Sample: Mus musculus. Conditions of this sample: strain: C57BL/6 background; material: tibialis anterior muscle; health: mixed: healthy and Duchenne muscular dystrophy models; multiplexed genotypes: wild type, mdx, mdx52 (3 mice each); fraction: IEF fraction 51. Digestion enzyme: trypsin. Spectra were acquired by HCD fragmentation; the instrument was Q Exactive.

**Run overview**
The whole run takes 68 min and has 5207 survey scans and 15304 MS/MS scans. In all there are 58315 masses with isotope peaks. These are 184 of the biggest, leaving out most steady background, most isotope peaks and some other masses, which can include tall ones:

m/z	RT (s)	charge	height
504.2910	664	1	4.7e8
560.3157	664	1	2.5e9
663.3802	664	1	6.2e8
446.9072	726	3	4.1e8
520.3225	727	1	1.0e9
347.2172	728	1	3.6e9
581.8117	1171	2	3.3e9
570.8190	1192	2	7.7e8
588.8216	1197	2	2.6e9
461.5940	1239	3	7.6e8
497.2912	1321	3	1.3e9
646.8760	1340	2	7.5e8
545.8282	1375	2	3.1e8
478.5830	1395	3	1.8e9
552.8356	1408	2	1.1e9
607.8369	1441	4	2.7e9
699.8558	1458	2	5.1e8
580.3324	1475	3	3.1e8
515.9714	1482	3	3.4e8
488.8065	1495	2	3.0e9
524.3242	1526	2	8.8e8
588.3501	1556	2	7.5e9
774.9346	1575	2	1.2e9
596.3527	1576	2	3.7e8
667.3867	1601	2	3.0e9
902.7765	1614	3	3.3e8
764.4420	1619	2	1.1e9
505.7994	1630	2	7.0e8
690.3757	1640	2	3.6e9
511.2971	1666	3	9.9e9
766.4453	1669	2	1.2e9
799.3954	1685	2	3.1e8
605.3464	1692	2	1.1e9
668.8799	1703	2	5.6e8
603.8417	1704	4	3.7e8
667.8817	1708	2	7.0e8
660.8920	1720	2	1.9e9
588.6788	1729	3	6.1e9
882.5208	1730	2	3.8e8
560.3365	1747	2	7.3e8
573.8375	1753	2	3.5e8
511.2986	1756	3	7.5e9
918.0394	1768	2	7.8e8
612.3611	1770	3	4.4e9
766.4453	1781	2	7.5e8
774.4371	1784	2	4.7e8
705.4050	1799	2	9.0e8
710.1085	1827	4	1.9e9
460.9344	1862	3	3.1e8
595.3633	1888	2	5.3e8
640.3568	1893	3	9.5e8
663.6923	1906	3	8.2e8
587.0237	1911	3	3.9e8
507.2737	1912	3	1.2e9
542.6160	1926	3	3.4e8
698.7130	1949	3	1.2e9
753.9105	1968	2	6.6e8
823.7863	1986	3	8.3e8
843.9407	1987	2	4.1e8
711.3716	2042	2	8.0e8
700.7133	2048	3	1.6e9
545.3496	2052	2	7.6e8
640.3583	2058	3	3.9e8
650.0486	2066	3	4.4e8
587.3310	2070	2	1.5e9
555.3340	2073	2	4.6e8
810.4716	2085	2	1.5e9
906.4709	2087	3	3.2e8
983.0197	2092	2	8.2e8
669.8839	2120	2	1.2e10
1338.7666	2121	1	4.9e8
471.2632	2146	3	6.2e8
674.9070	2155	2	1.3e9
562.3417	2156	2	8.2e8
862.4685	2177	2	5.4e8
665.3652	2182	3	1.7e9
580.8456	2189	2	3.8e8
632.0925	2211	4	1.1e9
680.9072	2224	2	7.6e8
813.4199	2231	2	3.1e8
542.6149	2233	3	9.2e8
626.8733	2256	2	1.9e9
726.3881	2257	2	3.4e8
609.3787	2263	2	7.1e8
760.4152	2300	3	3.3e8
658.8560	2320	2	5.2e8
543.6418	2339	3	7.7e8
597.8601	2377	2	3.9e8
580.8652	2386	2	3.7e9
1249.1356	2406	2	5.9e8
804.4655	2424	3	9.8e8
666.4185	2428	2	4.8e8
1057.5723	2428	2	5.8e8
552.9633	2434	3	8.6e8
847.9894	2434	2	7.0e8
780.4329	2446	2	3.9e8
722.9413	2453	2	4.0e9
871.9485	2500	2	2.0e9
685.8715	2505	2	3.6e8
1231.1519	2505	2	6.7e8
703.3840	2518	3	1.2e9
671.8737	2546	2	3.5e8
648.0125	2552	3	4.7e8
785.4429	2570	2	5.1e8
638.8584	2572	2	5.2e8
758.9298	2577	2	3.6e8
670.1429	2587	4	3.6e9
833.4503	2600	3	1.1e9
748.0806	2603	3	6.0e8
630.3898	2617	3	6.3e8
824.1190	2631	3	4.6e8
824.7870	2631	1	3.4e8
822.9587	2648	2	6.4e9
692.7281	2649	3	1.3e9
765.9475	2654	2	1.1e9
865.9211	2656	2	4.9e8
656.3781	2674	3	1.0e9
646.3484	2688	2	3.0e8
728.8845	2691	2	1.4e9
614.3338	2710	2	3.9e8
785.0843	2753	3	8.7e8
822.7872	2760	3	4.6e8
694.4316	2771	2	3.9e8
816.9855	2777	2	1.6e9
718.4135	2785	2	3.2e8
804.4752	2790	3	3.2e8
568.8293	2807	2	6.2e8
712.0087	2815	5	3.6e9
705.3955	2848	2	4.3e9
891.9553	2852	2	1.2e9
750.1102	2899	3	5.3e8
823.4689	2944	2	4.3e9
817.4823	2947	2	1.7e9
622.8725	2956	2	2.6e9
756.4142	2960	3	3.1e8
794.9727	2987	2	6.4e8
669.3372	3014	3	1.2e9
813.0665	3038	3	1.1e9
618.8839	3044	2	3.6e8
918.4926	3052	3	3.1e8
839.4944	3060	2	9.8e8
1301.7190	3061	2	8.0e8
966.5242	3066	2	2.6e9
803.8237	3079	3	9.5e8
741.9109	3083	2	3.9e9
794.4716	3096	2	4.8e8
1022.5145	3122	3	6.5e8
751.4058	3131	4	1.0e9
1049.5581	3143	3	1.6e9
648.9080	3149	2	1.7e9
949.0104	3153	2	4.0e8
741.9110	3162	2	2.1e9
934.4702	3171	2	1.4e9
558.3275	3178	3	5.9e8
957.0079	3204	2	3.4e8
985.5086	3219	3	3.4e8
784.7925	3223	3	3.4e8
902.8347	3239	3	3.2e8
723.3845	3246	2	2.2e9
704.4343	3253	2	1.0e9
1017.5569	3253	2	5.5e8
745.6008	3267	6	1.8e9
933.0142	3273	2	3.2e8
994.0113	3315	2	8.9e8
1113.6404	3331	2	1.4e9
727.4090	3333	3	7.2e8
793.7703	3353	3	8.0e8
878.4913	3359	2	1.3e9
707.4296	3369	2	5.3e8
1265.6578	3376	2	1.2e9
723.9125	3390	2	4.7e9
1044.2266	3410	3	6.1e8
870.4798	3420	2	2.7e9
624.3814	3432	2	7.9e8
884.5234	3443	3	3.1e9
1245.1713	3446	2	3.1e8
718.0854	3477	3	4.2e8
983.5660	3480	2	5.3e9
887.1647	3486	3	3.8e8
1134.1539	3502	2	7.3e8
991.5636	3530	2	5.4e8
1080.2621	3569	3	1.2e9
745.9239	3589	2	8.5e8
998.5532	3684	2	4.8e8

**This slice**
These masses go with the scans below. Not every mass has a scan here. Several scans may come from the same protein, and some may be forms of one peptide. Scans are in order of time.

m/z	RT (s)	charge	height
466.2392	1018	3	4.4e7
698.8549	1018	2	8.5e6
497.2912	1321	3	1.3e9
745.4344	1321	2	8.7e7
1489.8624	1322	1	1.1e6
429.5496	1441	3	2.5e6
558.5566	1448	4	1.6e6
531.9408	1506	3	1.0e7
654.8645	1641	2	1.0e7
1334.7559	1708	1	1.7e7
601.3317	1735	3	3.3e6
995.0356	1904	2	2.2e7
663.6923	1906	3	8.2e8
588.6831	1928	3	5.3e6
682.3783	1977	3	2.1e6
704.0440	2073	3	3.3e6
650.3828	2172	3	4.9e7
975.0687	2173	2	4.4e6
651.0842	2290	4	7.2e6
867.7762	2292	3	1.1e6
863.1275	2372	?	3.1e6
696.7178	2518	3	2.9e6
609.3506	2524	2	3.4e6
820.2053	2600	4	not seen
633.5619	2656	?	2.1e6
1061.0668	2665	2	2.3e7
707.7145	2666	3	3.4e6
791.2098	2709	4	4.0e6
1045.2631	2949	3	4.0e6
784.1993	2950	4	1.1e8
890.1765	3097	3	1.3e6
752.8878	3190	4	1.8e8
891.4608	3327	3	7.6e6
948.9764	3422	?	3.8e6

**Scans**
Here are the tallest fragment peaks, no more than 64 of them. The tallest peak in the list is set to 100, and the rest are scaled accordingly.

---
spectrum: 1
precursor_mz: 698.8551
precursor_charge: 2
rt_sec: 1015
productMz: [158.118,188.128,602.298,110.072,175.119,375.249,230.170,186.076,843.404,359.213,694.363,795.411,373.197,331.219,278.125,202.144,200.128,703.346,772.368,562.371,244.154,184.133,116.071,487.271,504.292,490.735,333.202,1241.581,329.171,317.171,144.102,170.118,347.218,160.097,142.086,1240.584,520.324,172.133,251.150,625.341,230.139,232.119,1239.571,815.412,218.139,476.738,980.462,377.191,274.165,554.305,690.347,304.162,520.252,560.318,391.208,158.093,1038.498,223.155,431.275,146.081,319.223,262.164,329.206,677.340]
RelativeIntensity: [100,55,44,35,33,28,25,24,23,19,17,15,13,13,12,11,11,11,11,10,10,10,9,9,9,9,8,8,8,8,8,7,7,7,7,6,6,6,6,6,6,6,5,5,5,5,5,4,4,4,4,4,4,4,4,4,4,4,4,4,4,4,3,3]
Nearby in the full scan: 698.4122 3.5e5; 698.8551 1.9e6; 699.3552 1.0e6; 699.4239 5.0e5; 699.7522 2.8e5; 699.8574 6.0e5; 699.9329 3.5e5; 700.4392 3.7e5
Peaks accounted for: y1+ +R at 175.119, y2+ +E at 304.162, y4+ +HL at 554.305, y5+ +A at 625.341, y6+ +S(-18.01) at 694.363, y7+ +T at 795.411, y9+ +QD at 1038.498, b1+ +(+229.16)-E at 359.213, b2+ +Q at 487.271, b3+ +D at 602.298, b4+ +T at 703.346, b5+ +S(-18.01) at 772.368, b6+ +A at 843.404, b7+ +H at 980.462, b7++ at 490.735, y1-NH3+ at 158.093, y6-NH3+ at 677.340, a1+ at 331.219, a6+ at 815.412, precursor-NH3++ at 690.347, internal S(-18.01)AH at 278.125, internal S(-18.01)AHL at 391.208, imm(H) at 110.072, whole tag at 230.170
Interpretation: (+229.16)-EQDTS(-18.01)AHLER - high, 90%
Source protein: Myosin-4 (Myh4, Q5SX39) (or a close relative)

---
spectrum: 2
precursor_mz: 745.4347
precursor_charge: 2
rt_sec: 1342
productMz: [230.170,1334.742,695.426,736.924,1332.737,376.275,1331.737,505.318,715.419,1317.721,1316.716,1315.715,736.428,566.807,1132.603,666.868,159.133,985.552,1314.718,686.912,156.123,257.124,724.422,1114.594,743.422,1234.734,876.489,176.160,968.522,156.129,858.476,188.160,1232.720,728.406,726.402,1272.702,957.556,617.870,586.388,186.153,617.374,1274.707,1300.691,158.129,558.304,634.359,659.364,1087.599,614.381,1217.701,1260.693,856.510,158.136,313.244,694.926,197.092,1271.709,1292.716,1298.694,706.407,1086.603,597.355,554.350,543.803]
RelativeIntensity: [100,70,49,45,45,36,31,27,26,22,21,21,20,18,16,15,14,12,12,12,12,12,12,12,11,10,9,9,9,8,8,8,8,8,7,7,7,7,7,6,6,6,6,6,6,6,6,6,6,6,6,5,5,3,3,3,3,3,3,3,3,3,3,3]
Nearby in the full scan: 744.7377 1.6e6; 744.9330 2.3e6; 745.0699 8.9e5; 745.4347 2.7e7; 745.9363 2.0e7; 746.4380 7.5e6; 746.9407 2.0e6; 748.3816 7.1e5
Peaks accounted for: y1+ +K(+229.16) at 376.275, y2+ +E at 505.318, y3+ +E at 634.359, y5+ +EL at 876.489, b2+ +(+229.16)-RK(+100.02) at 614.381, b3+ +E at 743.422, b4+ +L at 856.510, b5+ +E at 985.552, b6+ +E at 1114.594, y5-H2O+ at 858.476, b2-NH3+ at 597.355, b3-NH3+ at 726.402, b5-NH3+ at 968.522, a2+ at 586.388, a5+ at 957.556, a6+ at 1086.603, precursor-H2O++ at 736.428, precursor-NH3++ at 736.924, whole tag at 230.170
Interpretation: (+229.16)-RK(+100.02)ELEEK(+229.16) - moderate, 80%; alternatively (+229.16)-LRDEIEEK(+229.16) - very low, 10%
More than one sequence is compatible with the scan.
Source protein: Myosin-4 (Myh4, Q5SX39) (or a close relative), if the peptide is right

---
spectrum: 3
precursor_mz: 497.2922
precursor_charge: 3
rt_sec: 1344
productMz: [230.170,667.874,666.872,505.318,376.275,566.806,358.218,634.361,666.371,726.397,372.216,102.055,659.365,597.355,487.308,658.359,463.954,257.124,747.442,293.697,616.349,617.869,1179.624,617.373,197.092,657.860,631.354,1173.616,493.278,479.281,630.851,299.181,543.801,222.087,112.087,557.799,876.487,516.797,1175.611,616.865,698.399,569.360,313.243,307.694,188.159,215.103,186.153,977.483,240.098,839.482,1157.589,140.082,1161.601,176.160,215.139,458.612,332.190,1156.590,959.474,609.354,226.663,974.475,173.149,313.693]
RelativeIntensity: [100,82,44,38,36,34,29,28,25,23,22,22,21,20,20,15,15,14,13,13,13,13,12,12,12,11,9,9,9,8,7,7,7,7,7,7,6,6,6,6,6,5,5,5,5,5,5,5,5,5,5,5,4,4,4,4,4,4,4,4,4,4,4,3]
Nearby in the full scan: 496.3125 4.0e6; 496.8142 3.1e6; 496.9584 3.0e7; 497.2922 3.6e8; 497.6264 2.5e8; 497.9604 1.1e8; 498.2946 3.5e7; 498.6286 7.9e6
Peaks accounted for: y1+ +K(+229.16) at 376.275, y2+ +E at 505.318, y3+ +E at 634.361, y4+ +L at 747.442, y5+ +E at 876.487, b2++ +(+229.16)-RK(+100.02) at 307.694, b3++ +E at 372.216, b5++ +LE at 493.278, b6++ +E at 557.799, y2-H2O+ at 487.308, y3-H2O+ at 616.349, y6-H2O++ at 543.801, b2-NH3+ at 597.355, b2-NH3++ at 299.181, b3-NH3+ at 726.397, b4-NH3+ at 839.482, imm(E) at 102.055, imm(R-NH3) at 112.087, whole tag at 230.170
Interpretation: (+229.16)-RK(+100.02)ELEEK(+229.16) - high, 90%
Source protein: Myosin-4 (Myh4, Q5SX39) (or a close relative)

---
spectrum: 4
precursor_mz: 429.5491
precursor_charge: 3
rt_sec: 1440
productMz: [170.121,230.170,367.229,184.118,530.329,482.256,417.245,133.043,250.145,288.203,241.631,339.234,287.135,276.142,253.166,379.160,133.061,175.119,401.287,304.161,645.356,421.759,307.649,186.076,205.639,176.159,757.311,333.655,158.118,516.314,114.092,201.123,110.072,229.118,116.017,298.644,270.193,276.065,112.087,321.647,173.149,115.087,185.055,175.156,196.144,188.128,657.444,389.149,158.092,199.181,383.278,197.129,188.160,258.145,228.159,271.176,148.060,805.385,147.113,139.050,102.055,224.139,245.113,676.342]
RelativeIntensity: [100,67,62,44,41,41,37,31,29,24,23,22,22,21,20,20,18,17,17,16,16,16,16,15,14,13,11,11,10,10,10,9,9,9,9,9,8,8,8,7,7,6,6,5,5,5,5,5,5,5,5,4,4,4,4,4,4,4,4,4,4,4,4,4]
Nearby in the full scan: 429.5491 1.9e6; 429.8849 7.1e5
Peaks accounted for: y1+ +E at 148.060, y2+ +R at 304.161, y3+ +L at 417.245, y4+ +L at 530.329, y5+ +D at 645.356, y6+ +C(+57.02) at 805.385, b1+ +(+229.16)-H at 367.229, b1++ at 184.118, b2+ +D at 482.256, b2++ at 241.631, b3++ +C(+57.02) at 321.647, b4+ +D at 757.311, b4++ at 379.160, y2-NH3+ at 287.135, a1+ at 339.234, internal LLR at 383.278, internal C(+57.02)DL at 389.149, imm(E) at 102.055, imm(H) at 110.072, imm(R-NH3) at 112.087, imm(C(cam)) at 133.043, whole tag at 230.170
Interpretation: (+229.16)-HDC(+57.02)DLLRE - very high, 99%
Source protein: Myosin-4 (Myh4, Q5SX39) (or a close relative)

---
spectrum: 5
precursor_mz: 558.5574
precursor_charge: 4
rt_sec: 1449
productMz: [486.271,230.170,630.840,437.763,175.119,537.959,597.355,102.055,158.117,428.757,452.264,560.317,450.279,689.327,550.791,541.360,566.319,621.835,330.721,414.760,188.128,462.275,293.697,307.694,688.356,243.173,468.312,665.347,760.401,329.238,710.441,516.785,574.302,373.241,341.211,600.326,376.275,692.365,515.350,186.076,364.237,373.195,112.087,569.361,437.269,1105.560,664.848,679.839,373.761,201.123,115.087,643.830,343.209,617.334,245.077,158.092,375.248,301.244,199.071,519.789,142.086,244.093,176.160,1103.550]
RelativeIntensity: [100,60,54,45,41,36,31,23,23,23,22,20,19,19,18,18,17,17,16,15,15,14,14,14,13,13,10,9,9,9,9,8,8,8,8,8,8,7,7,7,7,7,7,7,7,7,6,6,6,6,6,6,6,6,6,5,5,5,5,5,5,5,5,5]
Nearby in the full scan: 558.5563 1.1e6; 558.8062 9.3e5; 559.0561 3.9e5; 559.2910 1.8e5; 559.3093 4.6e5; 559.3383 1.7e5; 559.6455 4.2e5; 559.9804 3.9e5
Peaks accounted for: y1+ +R at 175.119, y3++ +QK(+229.16) at 330.721, y5++ +NE at 452.264, y6++ +E at 516.785, y7++ +V at 566.319, y8++ +E at 630.840, y9++ +N(+0.98) at 688.356, b1+ +(+229.16)-V at 329.238, b2++ +R at 243.173, b3++ +E at 307.694, b4++ +L at 364.237, b5++ +E at 428.757, b6++ +N(+0.98) at 486.271, b7++ +E at 550.791, b8++ +V at 600.326, b9++ +E at 664.848, y1-NH3+ at 158.092, y2-NH3+ at 515.350, y8-H2O++ at 621.835, y9-NH3++ at 679.839, b2-NH3+ at 468.312, b3-NH3+ at 597.355, b4-NH3+ at 710.441, a1+ at 301.244, internal EN at 244.093, internal EN(+0.98) at 245.077, imm(E) at 102.055, imm(R-NH3) at 112.087, whole tag at 230.170, b9++ 13C at 665.347
Interpretation: (+229.16)-VRELEN(+0.98)EVENEQK(+229.16)R - very high, 99%
Source protein: Myosin-4 (Myh4, Q5SX39)

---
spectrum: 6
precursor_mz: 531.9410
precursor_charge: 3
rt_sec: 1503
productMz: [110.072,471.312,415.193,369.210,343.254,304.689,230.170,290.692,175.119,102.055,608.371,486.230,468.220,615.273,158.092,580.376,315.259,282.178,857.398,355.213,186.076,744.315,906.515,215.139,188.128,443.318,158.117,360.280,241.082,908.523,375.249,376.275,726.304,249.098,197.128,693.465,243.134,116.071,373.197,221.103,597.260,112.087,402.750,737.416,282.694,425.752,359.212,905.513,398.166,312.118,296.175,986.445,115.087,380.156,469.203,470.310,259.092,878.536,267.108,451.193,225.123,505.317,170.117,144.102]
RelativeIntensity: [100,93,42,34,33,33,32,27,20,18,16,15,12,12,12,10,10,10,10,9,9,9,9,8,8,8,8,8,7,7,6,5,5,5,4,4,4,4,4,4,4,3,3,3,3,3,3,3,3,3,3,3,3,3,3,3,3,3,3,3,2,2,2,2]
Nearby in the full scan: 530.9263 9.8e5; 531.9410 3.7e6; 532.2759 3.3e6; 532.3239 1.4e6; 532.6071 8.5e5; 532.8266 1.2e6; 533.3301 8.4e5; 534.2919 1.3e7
Peaks accounted for: y1+ +R at 175.119, y3+ +E(-18.01)E at 415.193, y4+ +A at 486.230, y5+ +E at 615.273, y6+ +E at 744.315, y7+ +L at 857.398, y8+ +E at 986.445, b1+ +(+229.16)-I at 343.254, b2+ +Q at 471.312, b3+ +H at 608.371, b3++ at 304.689, b4+ +E at 737.416, b4++ at 369.210, b5++ +L at 425.752, y1-NH3+ at 158.092, y3-NH3+ at 398.166, y4-H2O+ at 468.220, y4-NH3+ at 469.203, y5-H2O+ at 597.260, y6-H2O+ at 726.304, b3-NH3++ at 296.175, a1+ at 315.259, a2+ at 443.318, a3+ at 580.376, internal EL-CO at 215.139, internal EL-H2O at 225.123, internal E(-18.01)E at 241.082, internal EL at 243.134, internal HE-H2O at 249.098, internal EE at 259.092, internal HE at 267.108, internal EAE(-18.01) at 312.118, imm(E) at 102.055, imm(H) at 110.072, imm(R-NH3) at 112.087, whole tag at 230.170
Interpretation: (+229.16)-IQHELEEAE(-18.01)ER - very low, 30%; alternatively (+229.16)-LQHELEEAE(-18.01)ER - very low, 30%; alternatively (+229.16)-IQHELEEAEE(-18.01)R - very low, 30%
Source protein: Myosin-4 (Myh4, Q5SX39) (or a close relative)

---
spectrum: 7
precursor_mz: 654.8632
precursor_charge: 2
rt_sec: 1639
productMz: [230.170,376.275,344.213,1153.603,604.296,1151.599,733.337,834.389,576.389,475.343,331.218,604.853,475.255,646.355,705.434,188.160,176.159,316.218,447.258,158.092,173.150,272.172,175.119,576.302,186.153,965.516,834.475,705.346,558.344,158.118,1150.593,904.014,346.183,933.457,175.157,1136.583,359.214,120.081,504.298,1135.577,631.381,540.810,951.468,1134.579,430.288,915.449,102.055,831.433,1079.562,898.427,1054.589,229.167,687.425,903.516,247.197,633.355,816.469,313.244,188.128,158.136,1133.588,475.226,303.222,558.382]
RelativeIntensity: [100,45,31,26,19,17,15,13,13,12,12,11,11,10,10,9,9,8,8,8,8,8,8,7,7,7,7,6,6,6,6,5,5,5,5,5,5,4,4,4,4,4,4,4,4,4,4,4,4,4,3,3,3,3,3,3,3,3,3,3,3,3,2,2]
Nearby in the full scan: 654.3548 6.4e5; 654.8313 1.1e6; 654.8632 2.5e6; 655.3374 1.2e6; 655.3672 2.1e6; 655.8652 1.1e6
Peaks accounted for: y1+ +K(+229.16) at 376.275, y2+ +V at 475.343, y3+ +T at 576.389, y4+ +Q(+0.98) at 705.434, y5+ +E at 834.475, y6+ +M at 965.516, b1+ +(+229.16)-N at 344.213, b2+ +M at 475.255, b3+ +E at 604.296, b4+ +Q(+0.98) at 733.337, b5+ +T at 834.389, b6+ +V at 933.457, y3-H2O+ at 558.382, y4-H2O+ at 687.425, y5-H2O+ at 816.469, b6-H2O+ at 915.449, a1+ at 316.218, a2+ at 447.258, a3+ at 576.302, a4+ at 705.346, precursor-NH3++ at 646.355, imm(E) at 102.055, whole tag at 230.170
Interpretation: (+229.16)-NMEQ(+0.98)TVK(+229.16) - very high, 99%
Source protein: Myosin-4 (Myh4, Q5SX39) (or a close relative)

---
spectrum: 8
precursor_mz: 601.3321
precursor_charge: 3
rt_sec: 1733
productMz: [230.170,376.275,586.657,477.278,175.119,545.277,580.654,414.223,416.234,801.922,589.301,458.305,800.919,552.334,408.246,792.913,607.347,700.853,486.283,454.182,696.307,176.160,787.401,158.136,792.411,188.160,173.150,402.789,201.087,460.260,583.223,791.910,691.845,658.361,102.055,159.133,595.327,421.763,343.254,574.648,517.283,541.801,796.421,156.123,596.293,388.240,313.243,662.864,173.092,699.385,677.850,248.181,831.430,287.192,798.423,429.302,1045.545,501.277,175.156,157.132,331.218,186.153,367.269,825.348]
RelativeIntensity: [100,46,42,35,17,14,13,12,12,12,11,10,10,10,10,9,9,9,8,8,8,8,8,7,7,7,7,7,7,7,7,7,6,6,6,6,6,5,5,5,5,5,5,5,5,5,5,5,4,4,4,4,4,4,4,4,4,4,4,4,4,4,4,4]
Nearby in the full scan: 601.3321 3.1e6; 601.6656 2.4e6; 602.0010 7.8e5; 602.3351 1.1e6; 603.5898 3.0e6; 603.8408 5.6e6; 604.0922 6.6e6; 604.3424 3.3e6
Peaks accounted for: y1+ +K(+229.16) at 376.275, y2++ +K(+229.16) at 367.269, y3++ +A at 402.789, y4++ +E(+37.95) at 486.283, y6++ +LE at 607.347, b1+ +(+229.16)-T at 331.218, b2+ +E at 460.260, b3+ +E at 589.301, b5+ +LE at 831.430, y4-H2O++ at 477.278, y5-H2O++ at 541.801, y7-H2O++ at 662.864, precursor-H2O+++ at 595.327, internal E(+37.95)AK(+229.16) at 596.293, imm(E) at 102.055, whole tag at 230.170
Interpretation: (+229.16)-TEELEEAK(+229.16)K(+229.16) with a calcium ion in place of two protons (+37.947 Da); the site is not settled - high, 90%
Source protein: Myosin-4 (Myh4, Q5SX39) (or a close relative)

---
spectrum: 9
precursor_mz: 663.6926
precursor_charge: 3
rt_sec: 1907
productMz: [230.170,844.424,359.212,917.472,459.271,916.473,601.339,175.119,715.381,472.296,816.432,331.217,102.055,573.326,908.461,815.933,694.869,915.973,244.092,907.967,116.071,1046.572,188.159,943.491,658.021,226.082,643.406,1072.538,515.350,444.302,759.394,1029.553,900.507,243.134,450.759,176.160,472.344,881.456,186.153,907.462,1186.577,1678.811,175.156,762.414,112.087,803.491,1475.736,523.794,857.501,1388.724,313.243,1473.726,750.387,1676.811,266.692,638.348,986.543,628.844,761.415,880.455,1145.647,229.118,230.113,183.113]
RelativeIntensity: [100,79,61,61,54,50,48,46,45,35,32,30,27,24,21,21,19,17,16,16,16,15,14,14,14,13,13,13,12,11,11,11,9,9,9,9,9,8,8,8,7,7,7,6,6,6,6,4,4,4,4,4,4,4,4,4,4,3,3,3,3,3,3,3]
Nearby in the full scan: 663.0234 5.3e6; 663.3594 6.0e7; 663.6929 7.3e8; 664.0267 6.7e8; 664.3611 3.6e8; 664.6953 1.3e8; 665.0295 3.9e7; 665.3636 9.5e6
Peaks accounted for: y1+ +R at 175.119, y2++ +K(+229.16) at 266.692, y4+ +E(+14.02)Q at 803.491, y5++ +N at 459.271, y6+ +E at 1046.572, y6++ at 523.794, y7+ +V at 1145.647, y7++ at 573.326, y9+ +NE at 1388.724, y9++ at 694.869, y10++ +E at 759.394, y11++ +L at 815.933, b1+ +(+229.16)-E at 359.212, b2+ +L at 472.296, b3+ +E at 601.339, b4+ +N at 715.381, b5+ +E at 844.424, b6+ +V at 943.491, b7+ +E at 1072.538, b8+ +N at 1186.577, y2-NH3+ at 515.350, y3-NH3+ at 643.406, y5-NH3+ at 900.507, y5-NH3++ at 450.759, y6-NH3+ at 1029.553, y8-H2O++ at 628.844, y10-H2O++ at 750.387, a1+ at 331.217, a2+ at 444.302, a5+ at 816.432, precursor-NH3+++ at 658.021, internal EN-H2O at 226.082, internal EV at 229.118, internal LE at 243.134, internal EN at 244.092, imm(E) at 102.055, imm(R-NH3) at 112.087, whole tag at 230.170
Interpretation: (+229.16)-ELENEVENE(+14.02)QK(+229.16)R - high, 90%
Source protein: Myosin-4 (Myh4, Q5SX39)

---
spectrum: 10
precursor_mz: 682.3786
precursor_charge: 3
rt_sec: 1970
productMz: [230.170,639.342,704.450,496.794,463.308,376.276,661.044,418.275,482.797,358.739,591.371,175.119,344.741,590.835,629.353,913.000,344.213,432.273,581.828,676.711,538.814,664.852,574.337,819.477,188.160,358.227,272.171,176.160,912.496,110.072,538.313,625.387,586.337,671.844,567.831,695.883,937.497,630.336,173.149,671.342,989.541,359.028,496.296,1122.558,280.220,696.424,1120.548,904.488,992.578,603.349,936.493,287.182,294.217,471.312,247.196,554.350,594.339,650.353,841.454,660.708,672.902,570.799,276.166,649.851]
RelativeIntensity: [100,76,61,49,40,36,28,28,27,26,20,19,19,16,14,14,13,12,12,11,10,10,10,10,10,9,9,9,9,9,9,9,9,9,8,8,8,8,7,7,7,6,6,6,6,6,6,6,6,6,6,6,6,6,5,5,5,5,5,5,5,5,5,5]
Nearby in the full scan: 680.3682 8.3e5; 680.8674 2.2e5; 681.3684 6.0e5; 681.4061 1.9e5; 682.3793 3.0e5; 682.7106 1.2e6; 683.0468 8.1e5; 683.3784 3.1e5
Peaks accounted for: y1+ +K(+229.16) at 376.276, y2+ +S at 463.308, y3+ +Q at 591.371, y4+ +L at 704.450, y5+ +N(+0.98) at 819.477, b1++ +(+229.16)-K(+229.16) at 294.217, b2++ +E at 358.739, b3++ +F at 432.273, b4+ +E at 992.578, b4++ at 496.794, b7++ +M(+15.99)SN(+0.98) at 671.342, y3-NH3+ at 574.337, y3-H2O++ at 287.182, y4-NH3++ at 344.213, y7-CH4SO+ at 989.541, precursor-CH4SO+++ at 661.044, whole tag at 230.170, b7++ 13C at 671.844
Interpretation: (+229.16)-K(+229.16)EFEM(+15.99)SN(+0.98)LQSK(+229.16) - very high, 99%
Source protein: Myosin-4 (Myh4, Q5SX39) (or a close relative)

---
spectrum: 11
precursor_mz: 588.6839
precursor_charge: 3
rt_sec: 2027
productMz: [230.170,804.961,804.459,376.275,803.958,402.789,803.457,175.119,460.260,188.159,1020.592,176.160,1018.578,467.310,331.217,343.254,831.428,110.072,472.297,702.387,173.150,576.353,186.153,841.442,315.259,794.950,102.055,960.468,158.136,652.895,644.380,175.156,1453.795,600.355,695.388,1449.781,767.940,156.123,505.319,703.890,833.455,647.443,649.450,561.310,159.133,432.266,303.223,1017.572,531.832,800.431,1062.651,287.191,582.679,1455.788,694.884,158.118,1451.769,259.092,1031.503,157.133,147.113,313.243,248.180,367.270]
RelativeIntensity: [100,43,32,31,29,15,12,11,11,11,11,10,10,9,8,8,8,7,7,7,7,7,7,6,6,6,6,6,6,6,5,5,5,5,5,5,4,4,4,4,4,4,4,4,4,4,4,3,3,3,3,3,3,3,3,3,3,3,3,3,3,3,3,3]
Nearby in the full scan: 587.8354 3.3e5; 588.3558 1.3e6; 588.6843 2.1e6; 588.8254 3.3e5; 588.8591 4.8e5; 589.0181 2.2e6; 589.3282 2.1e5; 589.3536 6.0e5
Compared with scan 8, this peptide measures about 37.94 Da lighter. Recurring here: that scan's b1+, b2+, b5+, y1+, y2++ and y3++. Moved by the same mass, divided by the ion's charge: that scan's y4++ to 467.310.
Peaks accounted for: y1+ +K(+229.16) at 376.275, y2++ +K(+229.16) at 367.270, y3++ +A at 402.789, y4++ +E at 467.310, y5+ +E at 1062.651, y5++ at 531.832, y7++ +EL at 652.895, b1+ +(+229.16)-T at 331.217, b2+ +E at 460.260, b4+ +EL at 702.387, b5+ +E at 831.428, b6+ +E at 960.468, b7+ +A at 1031.503, b8++ +K(+229.16) at 694.884, y7-NH3++ at 644.380, a1+ at 303.223, a2+ at 432.266, a3+ at 561.310, precursor-H2O+++ at 582.679, imm(E) at 102.055, whole tag at 230.170, b8++ 13C at 695.388
Interpretation: (+229.16)-TEELEEAK(+229.16)K(+229.16) - very high, 99%
Source protein: Myosin-4 (Myh4, Q5SX39) (or a close relative)

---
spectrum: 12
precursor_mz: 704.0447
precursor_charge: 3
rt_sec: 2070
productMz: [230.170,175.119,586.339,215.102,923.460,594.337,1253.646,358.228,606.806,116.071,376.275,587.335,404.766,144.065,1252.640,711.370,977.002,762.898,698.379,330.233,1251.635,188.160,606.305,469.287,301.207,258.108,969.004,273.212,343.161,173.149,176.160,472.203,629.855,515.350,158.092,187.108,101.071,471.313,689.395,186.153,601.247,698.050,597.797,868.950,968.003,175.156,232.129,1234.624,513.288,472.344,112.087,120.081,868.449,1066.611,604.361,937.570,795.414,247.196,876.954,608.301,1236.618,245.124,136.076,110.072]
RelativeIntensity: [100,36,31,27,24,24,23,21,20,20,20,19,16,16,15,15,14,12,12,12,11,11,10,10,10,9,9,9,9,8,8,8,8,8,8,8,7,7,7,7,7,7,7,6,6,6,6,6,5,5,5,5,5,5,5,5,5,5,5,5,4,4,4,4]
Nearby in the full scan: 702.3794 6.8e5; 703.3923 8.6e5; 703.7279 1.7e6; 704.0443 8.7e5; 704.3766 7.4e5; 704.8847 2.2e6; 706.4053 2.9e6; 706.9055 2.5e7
Peaks accounted for: y1+ +R at 175.119, y6+ at 689.395, y8+ +AM(+31.99) at 923.460, y10++ +K(+229.16)D at 698.379, y11++ +E at 762.898, y13++ +LD at 876.954, b1+ +(+229.16)-Q at 358.228, b2+ +L at 471.313, b3+ +D at 586.339, b6++ +EK(+229.16)D at 594.337, b7++ +A at 629.855, b8++ +M(+31.99) at 711.370, b11++ +VSQ at 868.449, y1-NH3+ at 158.092, y2-NH3+ at 245.124, b10-H2O++ at 795.414, a1+ at 330.233, imm(Q) at 101.071, imm(R-NH3) at 112.087, whole tag at 230.170, b11++ 13C at 868.950
Interpretation: (+229.16)-QLDEK(+229.16)DAM(+31.99)VSQLSR - high, 90%
Source protein: Myosin-4 (Myh4, Q5SX39)

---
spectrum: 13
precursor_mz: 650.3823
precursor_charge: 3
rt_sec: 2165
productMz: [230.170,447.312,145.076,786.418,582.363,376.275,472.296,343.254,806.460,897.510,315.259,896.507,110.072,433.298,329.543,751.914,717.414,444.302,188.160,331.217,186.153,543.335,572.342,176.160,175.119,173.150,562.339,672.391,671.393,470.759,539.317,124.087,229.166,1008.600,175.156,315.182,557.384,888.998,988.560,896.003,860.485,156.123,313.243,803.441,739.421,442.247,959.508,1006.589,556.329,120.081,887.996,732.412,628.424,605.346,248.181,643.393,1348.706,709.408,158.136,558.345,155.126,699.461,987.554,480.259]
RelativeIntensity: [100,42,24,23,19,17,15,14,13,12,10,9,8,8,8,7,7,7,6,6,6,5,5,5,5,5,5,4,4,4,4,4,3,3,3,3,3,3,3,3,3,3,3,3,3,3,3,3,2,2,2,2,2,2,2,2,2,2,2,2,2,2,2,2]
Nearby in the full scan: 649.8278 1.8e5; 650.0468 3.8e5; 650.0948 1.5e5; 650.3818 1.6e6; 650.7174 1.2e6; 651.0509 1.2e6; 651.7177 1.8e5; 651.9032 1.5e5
Peaks accounted for: y1+ +K(+229.16) at 376.275, y2+ +A at 447.312, y3+ +D at 562.339, y4+ +F at 709.408, y5+ +P at 806.460, y6++ +K(+229.16) at 582.363, y9++ +AQN(+0.98) at 739.421, b1+ +(+229.16)-I at 343.254, b2+ +E at 472.296, b3+ +A at 543.335, b4+ +Q at 671.393, b5+ +N(+0.98) at 786.418, b6++ +K(+229.16) at 572.342, b9++ +PFD at 751.914, a1+ at 315.259, a2+ at 444.302, a4+ at 643.393, internal AQN(+0.98)K(+229.16) at 672.391, internal N(+0.98)K(+229.16)PF at 717.414, imm(F) at 120.081, whole tag at 230.170
Interpretation: (+229.16)-IEAQN(+0.98)K(+229.16)PFDAK(+229.16) - very high, 99%
Source protein: Myosin-4 (Myh4, Q5SX39) (or a close relative)

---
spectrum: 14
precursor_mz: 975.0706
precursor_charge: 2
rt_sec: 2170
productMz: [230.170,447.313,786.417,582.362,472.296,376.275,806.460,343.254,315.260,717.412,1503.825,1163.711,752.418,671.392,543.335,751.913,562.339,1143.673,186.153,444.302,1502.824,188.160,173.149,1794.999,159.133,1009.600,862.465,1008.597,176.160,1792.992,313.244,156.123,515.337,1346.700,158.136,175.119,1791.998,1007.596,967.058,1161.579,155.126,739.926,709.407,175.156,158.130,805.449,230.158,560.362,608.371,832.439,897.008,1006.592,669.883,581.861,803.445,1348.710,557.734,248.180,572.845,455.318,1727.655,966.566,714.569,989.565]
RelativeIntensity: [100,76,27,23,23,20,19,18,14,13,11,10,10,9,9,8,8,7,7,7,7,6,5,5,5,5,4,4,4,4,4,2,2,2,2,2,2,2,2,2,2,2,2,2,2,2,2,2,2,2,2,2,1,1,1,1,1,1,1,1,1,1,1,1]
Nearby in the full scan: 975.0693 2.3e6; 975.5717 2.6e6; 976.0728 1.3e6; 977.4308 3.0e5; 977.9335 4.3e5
The same neutral mass as scan 13, in a different charge state and at about the same time. Shared peaks include that scan's b5+, b9++, y1+, y2+, y3+, y4+, y5+ and y6++.
Peaks accounted for: y1+ +K(+229.16) at 376.275, y2+ +A at 447.313, y3+ +D at 562.339, y4+ +F at 709.407, y5+ +P at 806.460, y6+ +K(+229.16) at 1163.711, y6++ at 582.362, b1+ +(+229.16)-I at 343.254, b2+ +E at 472.296, b3+ +A at 543.335, b4+ +Q at 671.392, b5+ +N(+0.98) at 786.417, b6+ +K(+229.16) at 1143.673, b9+ +PFD at 1502.824, b9++ at 751.913, a1+ at 315.260, a2+ at 444.302, a3+ at 515.337, internal K(+229.16)P at 455.318, internal N(+0.98)K(+229.16)PF at 717.412, whole tag at 230.170, b9++ 13C at 752.418, b9+ 13C at 1503.825
Interpretation: (+229.16)-IEAQN(+0.98)K(+229.16)PFDAK(+229.16) - very high, 99%
Source protein: Myosin-4 (Myh4, Q5SX39) (or a close relative)

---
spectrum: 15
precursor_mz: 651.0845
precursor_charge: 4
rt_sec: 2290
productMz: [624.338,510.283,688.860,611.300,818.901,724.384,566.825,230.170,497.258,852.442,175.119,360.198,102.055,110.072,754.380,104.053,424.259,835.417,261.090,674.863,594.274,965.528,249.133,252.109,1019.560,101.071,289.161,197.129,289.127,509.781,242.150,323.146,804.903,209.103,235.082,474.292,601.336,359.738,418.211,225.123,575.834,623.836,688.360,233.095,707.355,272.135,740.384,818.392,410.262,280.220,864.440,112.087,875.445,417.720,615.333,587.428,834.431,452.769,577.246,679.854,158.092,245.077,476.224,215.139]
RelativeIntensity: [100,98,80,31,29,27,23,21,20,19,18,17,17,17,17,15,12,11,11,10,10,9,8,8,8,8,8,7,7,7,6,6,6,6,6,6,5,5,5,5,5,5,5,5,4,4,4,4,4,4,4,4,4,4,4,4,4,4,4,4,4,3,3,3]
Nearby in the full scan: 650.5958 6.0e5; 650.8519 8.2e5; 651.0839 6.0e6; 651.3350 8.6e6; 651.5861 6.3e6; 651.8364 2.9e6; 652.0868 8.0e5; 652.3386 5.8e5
Peaks accounted for: y1+ +R at 175.119, y2+ +N at 289.161, y3+ +A at 360.198, y4+ +H at 497.258, y4++ at 249.133, y5+ +N at 611.300, y6+ +L at 724.384, y7+ +Q at 852.442, y8+ +I at 965.528, b1+ +(+229.16)-K(+229.16) at 587.428, b2++ +M at 359.738, b3++ +E at 424.259, b4++ +G at 452.769, b5+ +D at 1019.560, b5++ at 510.283, b6++ +L at 566.825, b7++ +N(+0.98) at 624.338, b8++ +E at 688.860, b9++ +M at 754.380, b10++ +E at 818.901, b11++ +I at 875.445, y1-NH3+ at 158.092, y2-NH3+ at 272.135, y5-NH3+ at 594.274, y6-NH3+ at 707.355, y7-NH3+ at 835.417, y7-NH3++ at 418.211, b7-H2O++ at 615.333, b8-H2O++ at 679.854, internal HA at 209.103, internal ME-CO at 233.095, internal IQ at 242.150, internal N(+0.98)E at 245.077, internal NH at 252.109, internal ME at 261.090, internal NHA at 323.146, imm(Q) at 101.071, imm(E) at 102.055, imm(M) at 104.053, imm(H) at 110.072, imm(R-NH3) at 112.087, whole tag at 230.170
Interpretation: (+229.16)-K(+229.16)MEGDLN(+0.98)EMEIQLNHANR - very high, 98%
Source protein: Myosin-4 (Myh4, Q5SX39) (or a close relative)

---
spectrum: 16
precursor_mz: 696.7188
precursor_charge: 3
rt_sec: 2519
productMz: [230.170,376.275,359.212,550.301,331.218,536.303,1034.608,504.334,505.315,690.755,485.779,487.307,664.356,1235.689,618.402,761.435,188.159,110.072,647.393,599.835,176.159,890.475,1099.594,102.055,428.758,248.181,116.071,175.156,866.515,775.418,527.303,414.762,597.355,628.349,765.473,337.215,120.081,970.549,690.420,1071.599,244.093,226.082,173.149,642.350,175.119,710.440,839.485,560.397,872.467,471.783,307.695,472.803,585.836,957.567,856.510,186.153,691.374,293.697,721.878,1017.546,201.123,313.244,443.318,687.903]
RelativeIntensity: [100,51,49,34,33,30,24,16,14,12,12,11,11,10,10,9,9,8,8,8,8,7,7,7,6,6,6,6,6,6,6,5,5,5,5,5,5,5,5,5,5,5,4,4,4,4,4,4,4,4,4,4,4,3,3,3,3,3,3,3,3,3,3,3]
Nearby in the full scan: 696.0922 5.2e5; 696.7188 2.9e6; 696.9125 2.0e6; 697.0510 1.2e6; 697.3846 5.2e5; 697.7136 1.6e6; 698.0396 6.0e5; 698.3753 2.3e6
Peaks accounted for: y1+ +K(+229.16) at 376.275, y2+ +Q at 504.334, y3+ +E(+14.02) at 647.393, y4+ +N at 761.435, y5+ +E at 890.475, b3++ +(+229.16)-VRE at 307.695, b5+ +LE at 856.510, b5++ at 428.758, b6+ +N at 970.549, b6++ at 485.779, b7+ +E at 1099.594, b7++ at 550.301, b8++ +V at 599.835, b9++ +E at 664.356, y2-NH3+ at 487.307, y5-H2O+ at 872.467, b3-NH3+ at 597.355, b4-NH3+ at 710.440, b5-NH3+ at 839.485, a7+ at 1071.599, imm(E) at 102.055, whole tag at 230.170
Interpretation: (+229.16)-VRELENEVENE(+14.02)QK(+229.16) - high, 90%
Source protein: Myosin-4 (Myh4, Q5SX39)

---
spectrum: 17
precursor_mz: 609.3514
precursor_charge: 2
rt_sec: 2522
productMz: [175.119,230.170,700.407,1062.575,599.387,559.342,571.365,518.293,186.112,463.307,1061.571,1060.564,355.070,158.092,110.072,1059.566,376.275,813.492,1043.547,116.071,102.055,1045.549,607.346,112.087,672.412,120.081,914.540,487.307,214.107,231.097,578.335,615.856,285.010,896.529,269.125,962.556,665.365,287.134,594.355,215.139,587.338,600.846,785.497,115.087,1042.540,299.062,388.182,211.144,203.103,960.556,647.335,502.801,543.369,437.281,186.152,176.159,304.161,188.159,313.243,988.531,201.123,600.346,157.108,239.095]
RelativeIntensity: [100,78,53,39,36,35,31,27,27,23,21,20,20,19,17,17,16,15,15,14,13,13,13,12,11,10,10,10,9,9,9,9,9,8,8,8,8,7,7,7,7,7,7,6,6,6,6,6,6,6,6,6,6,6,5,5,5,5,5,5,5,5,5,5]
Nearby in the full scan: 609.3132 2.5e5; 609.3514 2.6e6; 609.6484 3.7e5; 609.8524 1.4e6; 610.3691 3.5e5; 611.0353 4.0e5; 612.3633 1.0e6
Peaks accounted for: y1+ +R at 175.119, y2+ +E at 304.161, y4+ +LT at 518.293, y5+ +E at 647.335, b2+ +(+229.16)-IK(+100.02) at 571.365, b3+ +E at 700.407, b4+ +L at 813.492, b5+ +T at 914.540, y1-H2O+ at 157.108, y1-NH3+ at 158.092, y2-NH3+ at 287.134, y3-NH3+ at 388.182, b5-H2O+ at 896.529, a2+ at 543.369, a3+ at 672.412, a4+ at 785.497, precursor-H2O++ at 600.346, imm(E) at 102.055, imm(R-NH3) at 112.087, whole tag at 230.170, precursor-H2O++ 13C at 600.846
Interpretation: (+229.16)-IK(+100.02)ELTER - high, 90%
Source protein: Myosin-4 (Myh4, Q5SX39)

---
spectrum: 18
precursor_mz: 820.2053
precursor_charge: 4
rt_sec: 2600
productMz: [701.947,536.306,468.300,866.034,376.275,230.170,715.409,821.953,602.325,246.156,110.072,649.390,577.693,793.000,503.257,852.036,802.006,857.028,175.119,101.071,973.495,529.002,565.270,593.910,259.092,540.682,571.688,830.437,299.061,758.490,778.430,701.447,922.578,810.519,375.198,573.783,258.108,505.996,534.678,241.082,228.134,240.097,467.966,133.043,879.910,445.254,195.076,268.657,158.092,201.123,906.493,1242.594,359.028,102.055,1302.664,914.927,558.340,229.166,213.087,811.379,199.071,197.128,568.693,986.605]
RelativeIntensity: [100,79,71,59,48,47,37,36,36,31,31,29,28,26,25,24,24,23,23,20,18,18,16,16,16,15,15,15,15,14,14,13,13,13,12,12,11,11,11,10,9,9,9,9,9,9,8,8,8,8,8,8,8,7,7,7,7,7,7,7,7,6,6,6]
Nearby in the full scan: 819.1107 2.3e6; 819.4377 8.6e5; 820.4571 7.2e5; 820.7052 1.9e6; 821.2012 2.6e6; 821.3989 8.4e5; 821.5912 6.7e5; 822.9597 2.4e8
Peaks accounted for: y1+ +R at 175.119, y2+ +A at 246.156, y3+ +E at 375.198, y4+ +Q at 503.257, y5+ +V at 602.325, y6+ +I at 715.409, y7+ +D at 830.437, y8+ +E(+14.02) at 973.495, b4++ at 593.910, b6++ +TD at 701.947, b6+++ at 468.300, b7++ +I at 758.490, b7+++ at 505.996, b8++ +S at 802.006, b9++ +Q at 866.034, b9+++ at 577.693, b10++ +I at 922.578, b11++ +Q at 986.605, y1-NH3+ at 158.092, y11-CH4SO+ at 1242.594, b8-H2O++ at 793.000, b9-H2O++ at 857.028, internal IS at 201.123, internal VQ at 228.134, internal QE-H2O at 240.097, internal E(+14.02)D-H2O at 241.082, internal QE at 258.108, internal E(+14.02)D at 259.092, imm(Q) at 101.071, imm(E) at 102.055, whole tag at 230.170
Interpretation: (+229.16)-K(+229.16)K(+229.16)LETDISQIQGEM(+15.99)E(+14.02)DIVQEAR - high, 85%; alternatively something else - very low, 15%
Source protein: Myosin-4 (Myh4, Q5SX39) (or a close relative)

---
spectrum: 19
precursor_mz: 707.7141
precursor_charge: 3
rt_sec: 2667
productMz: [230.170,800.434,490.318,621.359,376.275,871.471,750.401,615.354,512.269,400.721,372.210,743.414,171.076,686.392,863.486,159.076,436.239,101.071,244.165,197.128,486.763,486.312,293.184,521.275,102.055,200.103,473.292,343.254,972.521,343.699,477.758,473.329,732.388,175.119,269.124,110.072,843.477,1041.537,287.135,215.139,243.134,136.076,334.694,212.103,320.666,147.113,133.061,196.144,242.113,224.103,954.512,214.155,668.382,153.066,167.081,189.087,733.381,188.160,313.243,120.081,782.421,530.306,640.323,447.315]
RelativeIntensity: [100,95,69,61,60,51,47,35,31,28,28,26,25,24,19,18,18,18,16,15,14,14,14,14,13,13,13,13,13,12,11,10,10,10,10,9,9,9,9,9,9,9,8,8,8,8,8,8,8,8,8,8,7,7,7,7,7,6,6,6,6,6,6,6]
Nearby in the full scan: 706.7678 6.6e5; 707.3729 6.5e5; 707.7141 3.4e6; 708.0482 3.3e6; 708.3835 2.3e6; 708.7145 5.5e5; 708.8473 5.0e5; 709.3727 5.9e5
Peaks accounted for: y1+ +K(+229.16) at 376.275, y2+ +N at 490.318, y3+ +M at 621.359, y4+ +E at 750.401, y5+ +I at 863.486, b1+ +(+229.16)-L at 343.254, b2+ +E(+14.02) at 486.312, b3+ +E at 615.354, b4+ +A at 686.392, b5+ +G at 743.414, b6+ +G at 800.434, b7+ +A at 871.471, b8+ +T at 972.521, y2-NH3+ at 473.292, y4-H2O+ at 732.388, y4-NH3+ at 733.381, b4-H2O+ at 668.382, b6-H2O+ at 782.421, b8-H2O+ at 954.512, b9-H2O+ at 1041.537, a7+ at 843.477, internal SA at 159.076, internal TS-H2O at 171.076, internal TS at 189.087, internal AQ at 200.103, internal IE-CO at 215.139, internal IE at 243.134, internal SAQ-H2O at 269.124, internal SAQ at 287.135, imm(Q) at 101.071, imm(E) at 102.055, whole tag at 230.170
Interpretation: (+229.16)-LE(+14.02)EAGGATSAQIEMNK(+229.16) - high, 90%
Source protein: Myosin-4 (Myh4, Q5SX39) (or a close relative)

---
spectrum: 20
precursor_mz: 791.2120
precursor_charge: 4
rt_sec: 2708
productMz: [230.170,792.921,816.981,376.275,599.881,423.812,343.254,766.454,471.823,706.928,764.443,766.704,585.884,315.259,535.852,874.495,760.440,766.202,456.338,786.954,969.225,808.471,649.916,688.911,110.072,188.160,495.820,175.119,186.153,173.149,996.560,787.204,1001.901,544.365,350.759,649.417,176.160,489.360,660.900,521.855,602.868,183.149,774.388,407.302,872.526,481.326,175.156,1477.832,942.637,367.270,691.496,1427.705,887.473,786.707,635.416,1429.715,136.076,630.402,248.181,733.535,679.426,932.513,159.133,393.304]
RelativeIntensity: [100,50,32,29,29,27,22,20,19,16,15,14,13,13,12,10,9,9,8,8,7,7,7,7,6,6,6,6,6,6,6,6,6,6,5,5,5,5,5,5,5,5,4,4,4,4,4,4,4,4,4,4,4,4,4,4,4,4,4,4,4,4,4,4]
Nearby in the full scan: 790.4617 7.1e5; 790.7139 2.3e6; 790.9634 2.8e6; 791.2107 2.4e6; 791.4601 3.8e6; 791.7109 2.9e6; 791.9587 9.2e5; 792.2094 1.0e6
Peaks accounted for: y1+ +K(+229.16) at 376.275, y2+ +K(+229.16) at 733.535, y2++ at 367.270, y4++ +QE at 495.820, y8++ at 688.911, y9++ +E(+14.02) at 760.440, y10++ +L at 816.981, y11++ +D at 874.495, y10-NH3++ at 808.471, precursor-H2O++++ at 786.707, precursor-NH3++++ at 786.954, whole tag at 230.170, precursor-NH3++++ 13C at 787.204
Interpretation: (+229.16)-TK(+229.16)LE(+14.02)QQVDDLE(+14.02)GSLEQEK(+229.16)K(+229.16) - very low, 25%; alternatively (+229.16)-TK(+229.16)LEQQVD(+14.02)DLE(+14.02)GSLEQEK(+229.16)K(+229.16) - very low, 10%; alternatively something else - moderate, 65%
These differ only in where the modification sits.
Source protein: Myosin-4 (Myh4, Q5SX39) (or a close relative), if the peptide is right

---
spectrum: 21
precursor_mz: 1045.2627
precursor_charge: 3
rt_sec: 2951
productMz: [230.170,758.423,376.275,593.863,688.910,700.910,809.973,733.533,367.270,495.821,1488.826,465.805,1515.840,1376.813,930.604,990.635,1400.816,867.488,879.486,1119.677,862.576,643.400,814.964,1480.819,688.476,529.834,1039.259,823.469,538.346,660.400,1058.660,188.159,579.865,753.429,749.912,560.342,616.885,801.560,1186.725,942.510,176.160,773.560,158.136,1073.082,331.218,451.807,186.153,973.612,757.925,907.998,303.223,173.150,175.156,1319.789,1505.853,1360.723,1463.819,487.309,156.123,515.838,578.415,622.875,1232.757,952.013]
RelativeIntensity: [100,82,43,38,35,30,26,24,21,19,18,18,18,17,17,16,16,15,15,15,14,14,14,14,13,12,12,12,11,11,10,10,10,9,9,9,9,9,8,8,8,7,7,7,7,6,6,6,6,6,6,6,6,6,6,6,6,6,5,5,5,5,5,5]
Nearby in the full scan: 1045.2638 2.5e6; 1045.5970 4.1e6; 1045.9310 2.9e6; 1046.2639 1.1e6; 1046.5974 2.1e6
Peaks accounted for: y1+ +K(+229.16) at 376.275, y2+ +K(+229.16) at 733.533, y2++ at 367.270, y3+ +E at 862.576, y4+ +Q at 990.635, y4++ at 495.821, y5+ +E at 1119.677, y5++ at 560.342, y6+ +L at 1232.757, y6++ at 616.885, y7+ +S at 1319.789, y7++ at 660.400, y8+ +G at 1376.813, y8++ at 688.910, y9+ +E at 1505.853, y9++ at 753.429, y10++ +L at 809.973, y11++ +D at 867.488, b1+ +(+229.16)-T at 331.218, b2+ +K(+229.16) at 688.476, b3+ +L at 801.560, b4+ +E at 930.604, b4++ at 465.805, b5+ +Q at 1058.660, b5++ at 529.834, b6+ +Q at 1186.725, b6++ at 593.863, b7++ +V at 643.400, b8+ +D at 1400.816, b8++ at 700.910, b9+ +D at 1515.840, b9++ at 758.423, b10++ +L at 814.964, b11++ +E at 879.486, b12++ +G at 907.998, y4-NH3+ at 973.612, y4-NH3++ at 487.309, y9-NH3+ at 1488.826, b9-NH3++ at 749.912, b13-H2O++ at 942.510, a1+ at 303.223, a3+ at 773.560, precursor-H2O+++ at 1039.259, whole tag at 230.170
Interpretation: (+229.16)-TK(+229.16)LEQQVDDLEGSLEQEK(+229.16)K(+229.16) - very high, 99%
Source protein: Myosin-4 (Myh4, Q5SX39) (or a close relative)

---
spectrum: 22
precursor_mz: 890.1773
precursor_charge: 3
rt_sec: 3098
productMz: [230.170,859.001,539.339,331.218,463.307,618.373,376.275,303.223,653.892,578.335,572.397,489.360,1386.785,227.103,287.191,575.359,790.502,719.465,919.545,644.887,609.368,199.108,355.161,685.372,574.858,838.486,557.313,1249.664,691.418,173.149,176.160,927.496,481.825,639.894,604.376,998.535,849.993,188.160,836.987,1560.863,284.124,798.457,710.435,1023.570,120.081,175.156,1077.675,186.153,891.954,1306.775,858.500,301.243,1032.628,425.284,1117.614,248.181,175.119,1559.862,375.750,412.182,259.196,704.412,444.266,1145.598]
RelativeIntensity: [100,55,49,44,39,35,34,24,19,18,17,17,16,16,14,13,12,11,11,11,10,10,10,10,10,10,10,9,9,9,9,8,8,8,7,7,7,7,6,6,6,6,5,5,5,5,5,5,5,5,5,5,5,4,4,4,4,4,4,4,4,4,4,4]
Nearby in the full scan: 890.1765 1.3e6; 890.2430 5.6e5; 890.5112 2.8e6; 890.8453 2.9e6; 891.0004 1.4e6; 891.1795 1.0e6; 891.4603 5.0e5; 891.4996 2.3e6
Peaks accounted for: y1+ +K(+229.16) at 376.275, y2+ +S at 463.307, y3+ +D at 578.335, y4+ +I at 691.418, y5+ +F at 838.486, y7+ +GQ at 1023.570, y9+ +PE at 1249.664, b2++ +(+229.16)-YK(+229.16) at 375.750, b3++ +V at 425.284, b4++ +L at 481.825, b5+ +N(+0.98) at 1077.675, b5++ at 539.339, b6++ +A at 574.858, b7++ +S at 618.373, b8+ +A at 1306.775, b8++ at 653.892, b9++ +I at 710.435, b7-H2O++ at 609.368, b8-H2O++ at 644.887, internal PEG at 284.124, internal PEGQ at 412.182, imm(F) at 120.081, whole tag at 230.170, b6++ 13C at 575.359
Interpretation: (+229.16)-YK(+229.16)VLN(+0.98)ASAIPEGQFIDSK(+229.16) - very high, 99%
Source protein: Myosin-4 (Myh4, Q5SX39) (or a close relative)

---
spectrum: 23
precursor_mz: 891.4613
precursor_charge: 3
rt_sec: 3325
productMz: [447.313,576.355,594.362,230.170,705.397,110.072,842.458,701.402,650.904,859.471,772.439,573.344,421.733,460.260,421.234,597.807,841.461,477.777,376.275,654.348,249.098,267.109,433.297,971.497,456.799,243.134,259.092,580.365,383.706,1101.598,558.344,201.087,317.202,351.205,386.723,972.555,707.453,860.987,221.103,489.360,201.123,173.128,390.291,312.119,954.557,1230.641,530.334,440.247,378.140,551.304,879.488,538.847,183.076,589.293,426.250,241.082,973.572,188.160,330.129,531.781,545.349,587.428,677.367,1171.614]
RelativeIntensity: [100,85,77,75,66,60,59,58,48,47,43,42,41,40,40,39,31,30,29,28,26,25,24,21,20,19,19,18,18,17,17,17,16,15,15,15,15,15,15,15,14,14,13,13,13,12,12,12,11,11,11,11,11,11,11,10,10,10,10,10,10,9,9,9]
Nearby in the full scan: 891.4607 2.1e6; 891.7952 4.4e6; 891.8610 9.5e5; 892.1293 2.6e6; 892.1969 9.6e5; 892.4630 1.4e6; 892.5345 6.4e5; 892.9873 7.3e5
Peaks accounted for: y1+ +K(+229.16) at 376.275, y2+ +G at 433.297, y3+ +E(+14.02) at 576.355, y4+ +E at 705.397, y5+ +H at 842.458, y5++ at 421.733, y6+ +E at 971.497, y8+ +SL at 1171.614, b1+ +(+229.16)-S at 317.202, b2+ +E(+14.02) at 460.260, b3+ +L at 573.344, b4+ +Q at 701.402, b5+ +A at 772.439, b6+ +S at 859.471, b7+ +L at 972.555, b8+ +E at 1101.598, b9+ +E at 1230.641, y3-H2O+ at 558.344, b6-H2O+ at 841.461, a3+ at 545.349, internal SL-CO at 173.128, internal EA-H2O at 183.076, internal EA at 201.087, internal SL at 201.123, internal EE-H2O at 241.082, internal LE at 243.134, internal EH-H2O at 249.098, internal EE at 259.092, internal EH at 267.109, internal EEA-H2O at 312.119, internal EEA at 330.129, imm(H) at 110.072, whole tag at 230.170
Interpretation: (+229.16)-SE(+14.02)LQASLEEAEASLEHEE(+14.02)GK(+229.16) - high, 90%
Source protein: Myosin-4 (Myh4, Q5SX39)

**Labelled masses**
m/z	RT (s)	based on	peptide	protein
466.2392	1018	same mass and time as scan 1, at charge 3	(+229.16)-EQDTS(-18.01)AHLER	Myh4 (or a close relative)
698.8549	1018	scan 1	(+229.16)-EQDTS(-18.01)AHLER	Myh4 (or a close relative)
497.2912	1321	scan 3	(+229.16)-RK(+100.02)ELEEK(+229.16)	Myh4 (or a close relative)
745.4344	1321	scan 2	(+229.16)-RK(+100.02)ELEEK(+229.16) (uncertain)	Myh4 (or a close relative), if the peptide is right
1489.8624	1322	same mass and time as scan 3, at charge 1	(+229.16)-RK(+100.02)ELEEK(+229.16)	Myh4 (or a close relative)
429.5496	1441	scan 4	(+229.16)-HDC(+57.02)DLLRE	Myh4 (or a close relative)
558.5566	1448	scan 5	(+229.16)-VRELEN(+0.98)EVENEQK(+229.16)R	Myh4
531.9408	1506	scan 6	(+229.16)-IQHELEEAE(-18.01)ER (site uncertain)	Myh4 (or a close relative)
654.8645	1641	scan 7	(+229.16)-NMEQ(+0.98)TVK(+229.16)	Myh4 (or a close relative)
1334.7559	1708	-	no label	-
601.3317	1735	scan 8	(+229.16)-TEELEEAK(+229.16)K(+229.16) with a calcium ion in place of two protons (+37.947 Da) (unlocalised)	Myh4 (or a close relative)
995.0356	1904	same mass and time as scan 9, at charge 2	(+229.16)-ELENEVENE(+14.02)QK(+229.16)R	Myh4
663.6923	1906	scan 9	(+229.16)-ELENEVENE(+14.02)QK(+229.16)R	Myh4
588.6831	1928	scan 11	(+229.16)-TEELEEAK(+229.16)K(+229.16)	Myh4 (or a close relative)
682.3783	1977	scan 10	(+229.16)-K(+229.16)EFEM(+15.99)SN(+0.98)LQSK(+229.16)	Myh4 (or a close relative)
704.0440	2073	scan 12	(+229.16)-QLDEK(+229.16)DAM(+31.99)VSQLSR	Myh4
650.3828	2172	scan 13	(+229.16)-IEAQN(+0.98)K(+229.16)PFDAK(+229.16)	Myh4 (or a close relative)
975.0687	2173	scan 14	(+229.16)-IEAQN(+0.98)K(+229.16)PFDAK(+229.16)	Myh4 (or a close relative)
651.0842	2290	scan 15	(+229.16)-K(+229.16)MEGDLN(+0.98)EMEIQLNHANR	Myh4 (or a close relative)
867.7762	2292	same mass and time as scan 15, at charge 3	(+229.16)-K(+229.16)MEGDLN(+0.98)EMEIQLNHANR	Myh4 (or a close relative)
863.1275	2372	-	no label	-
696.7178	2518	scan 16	(+229.16)-VRELENEVENE(+14.02)QK(+229.16)	Myh4
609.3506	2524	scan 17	(+229.16)-IK(+100.02)ELTER	Myh4
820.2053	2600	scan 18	(+229.16)-K(+229.16)K(+229.16)LETDISQIQGEM(+15.99)E(+14.02)DIVQEAR	Myh4 (or a close relative)
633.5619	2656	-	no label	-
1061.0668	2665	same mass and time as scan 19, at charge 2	(+229.16)-LE(+14.02)EAGGATSAQIEMNK(+229.16)	Myh4 (or a close relative)
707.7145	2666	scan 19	(+229.16)-LE(+14.02)EAGGATSAQIEMNK(+229.16)	Myh4 (or a close relative)
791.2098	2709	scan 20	(+229.16)-TK(+229.16)LE(+14.02)QQVDDLE(+14.02)GSLEQEK(+229.16)K(+229.16) (only a guess)	Myh4 (or a close relative), if the peptide is right
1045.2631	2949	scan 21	(+229.16)-TK(+229.16)LEQQVDDLEGSLEQEK(+229.16)K(+229.16)	Myh4 (or a close relative)
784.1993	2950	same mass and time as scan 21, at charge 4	(+229.16)-TK(+229.16)LEQQVDDLEGSLEQEK(+229.16)K(+229.16)	Myh4 (or a close relative)
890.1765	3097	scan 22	(+229.16)-YK(+229.16)VLN(+0.98)ASAIPEGQFIDSK(+229.16)	Myh4 (or a close relative)
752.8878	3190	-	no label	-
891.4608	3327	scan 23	(+229.16)-SE(+14.02)LQASLEEAEASLEHEE(+14.02)GK(+229.16)	Myh4
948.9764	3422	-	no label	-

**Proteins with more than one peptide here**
- Scans 1, 3, 4, 5, 6, 7, 8, 9, 10, 11, 12, 13, 14, 15, 16, 17, 18, 19, 21, 22 and 23: 19 peptides of Myosin-4 (Myh4, Q5SX39). These scans cover residues 25-35, 726-743, 874-880, 923-929, 1029-1047, 1087-1097, 1154-1169, 1294-1307, 1342-1349, 1387-1395, 1542-1561, 1621-1638, 1732-1753, 1776-1785, 1789-1795, 1823-1836 and 1903-1913 of its 1939 residues. 13 of the peptides could also come from a close relative. Scans 2 and 20 may belong here too.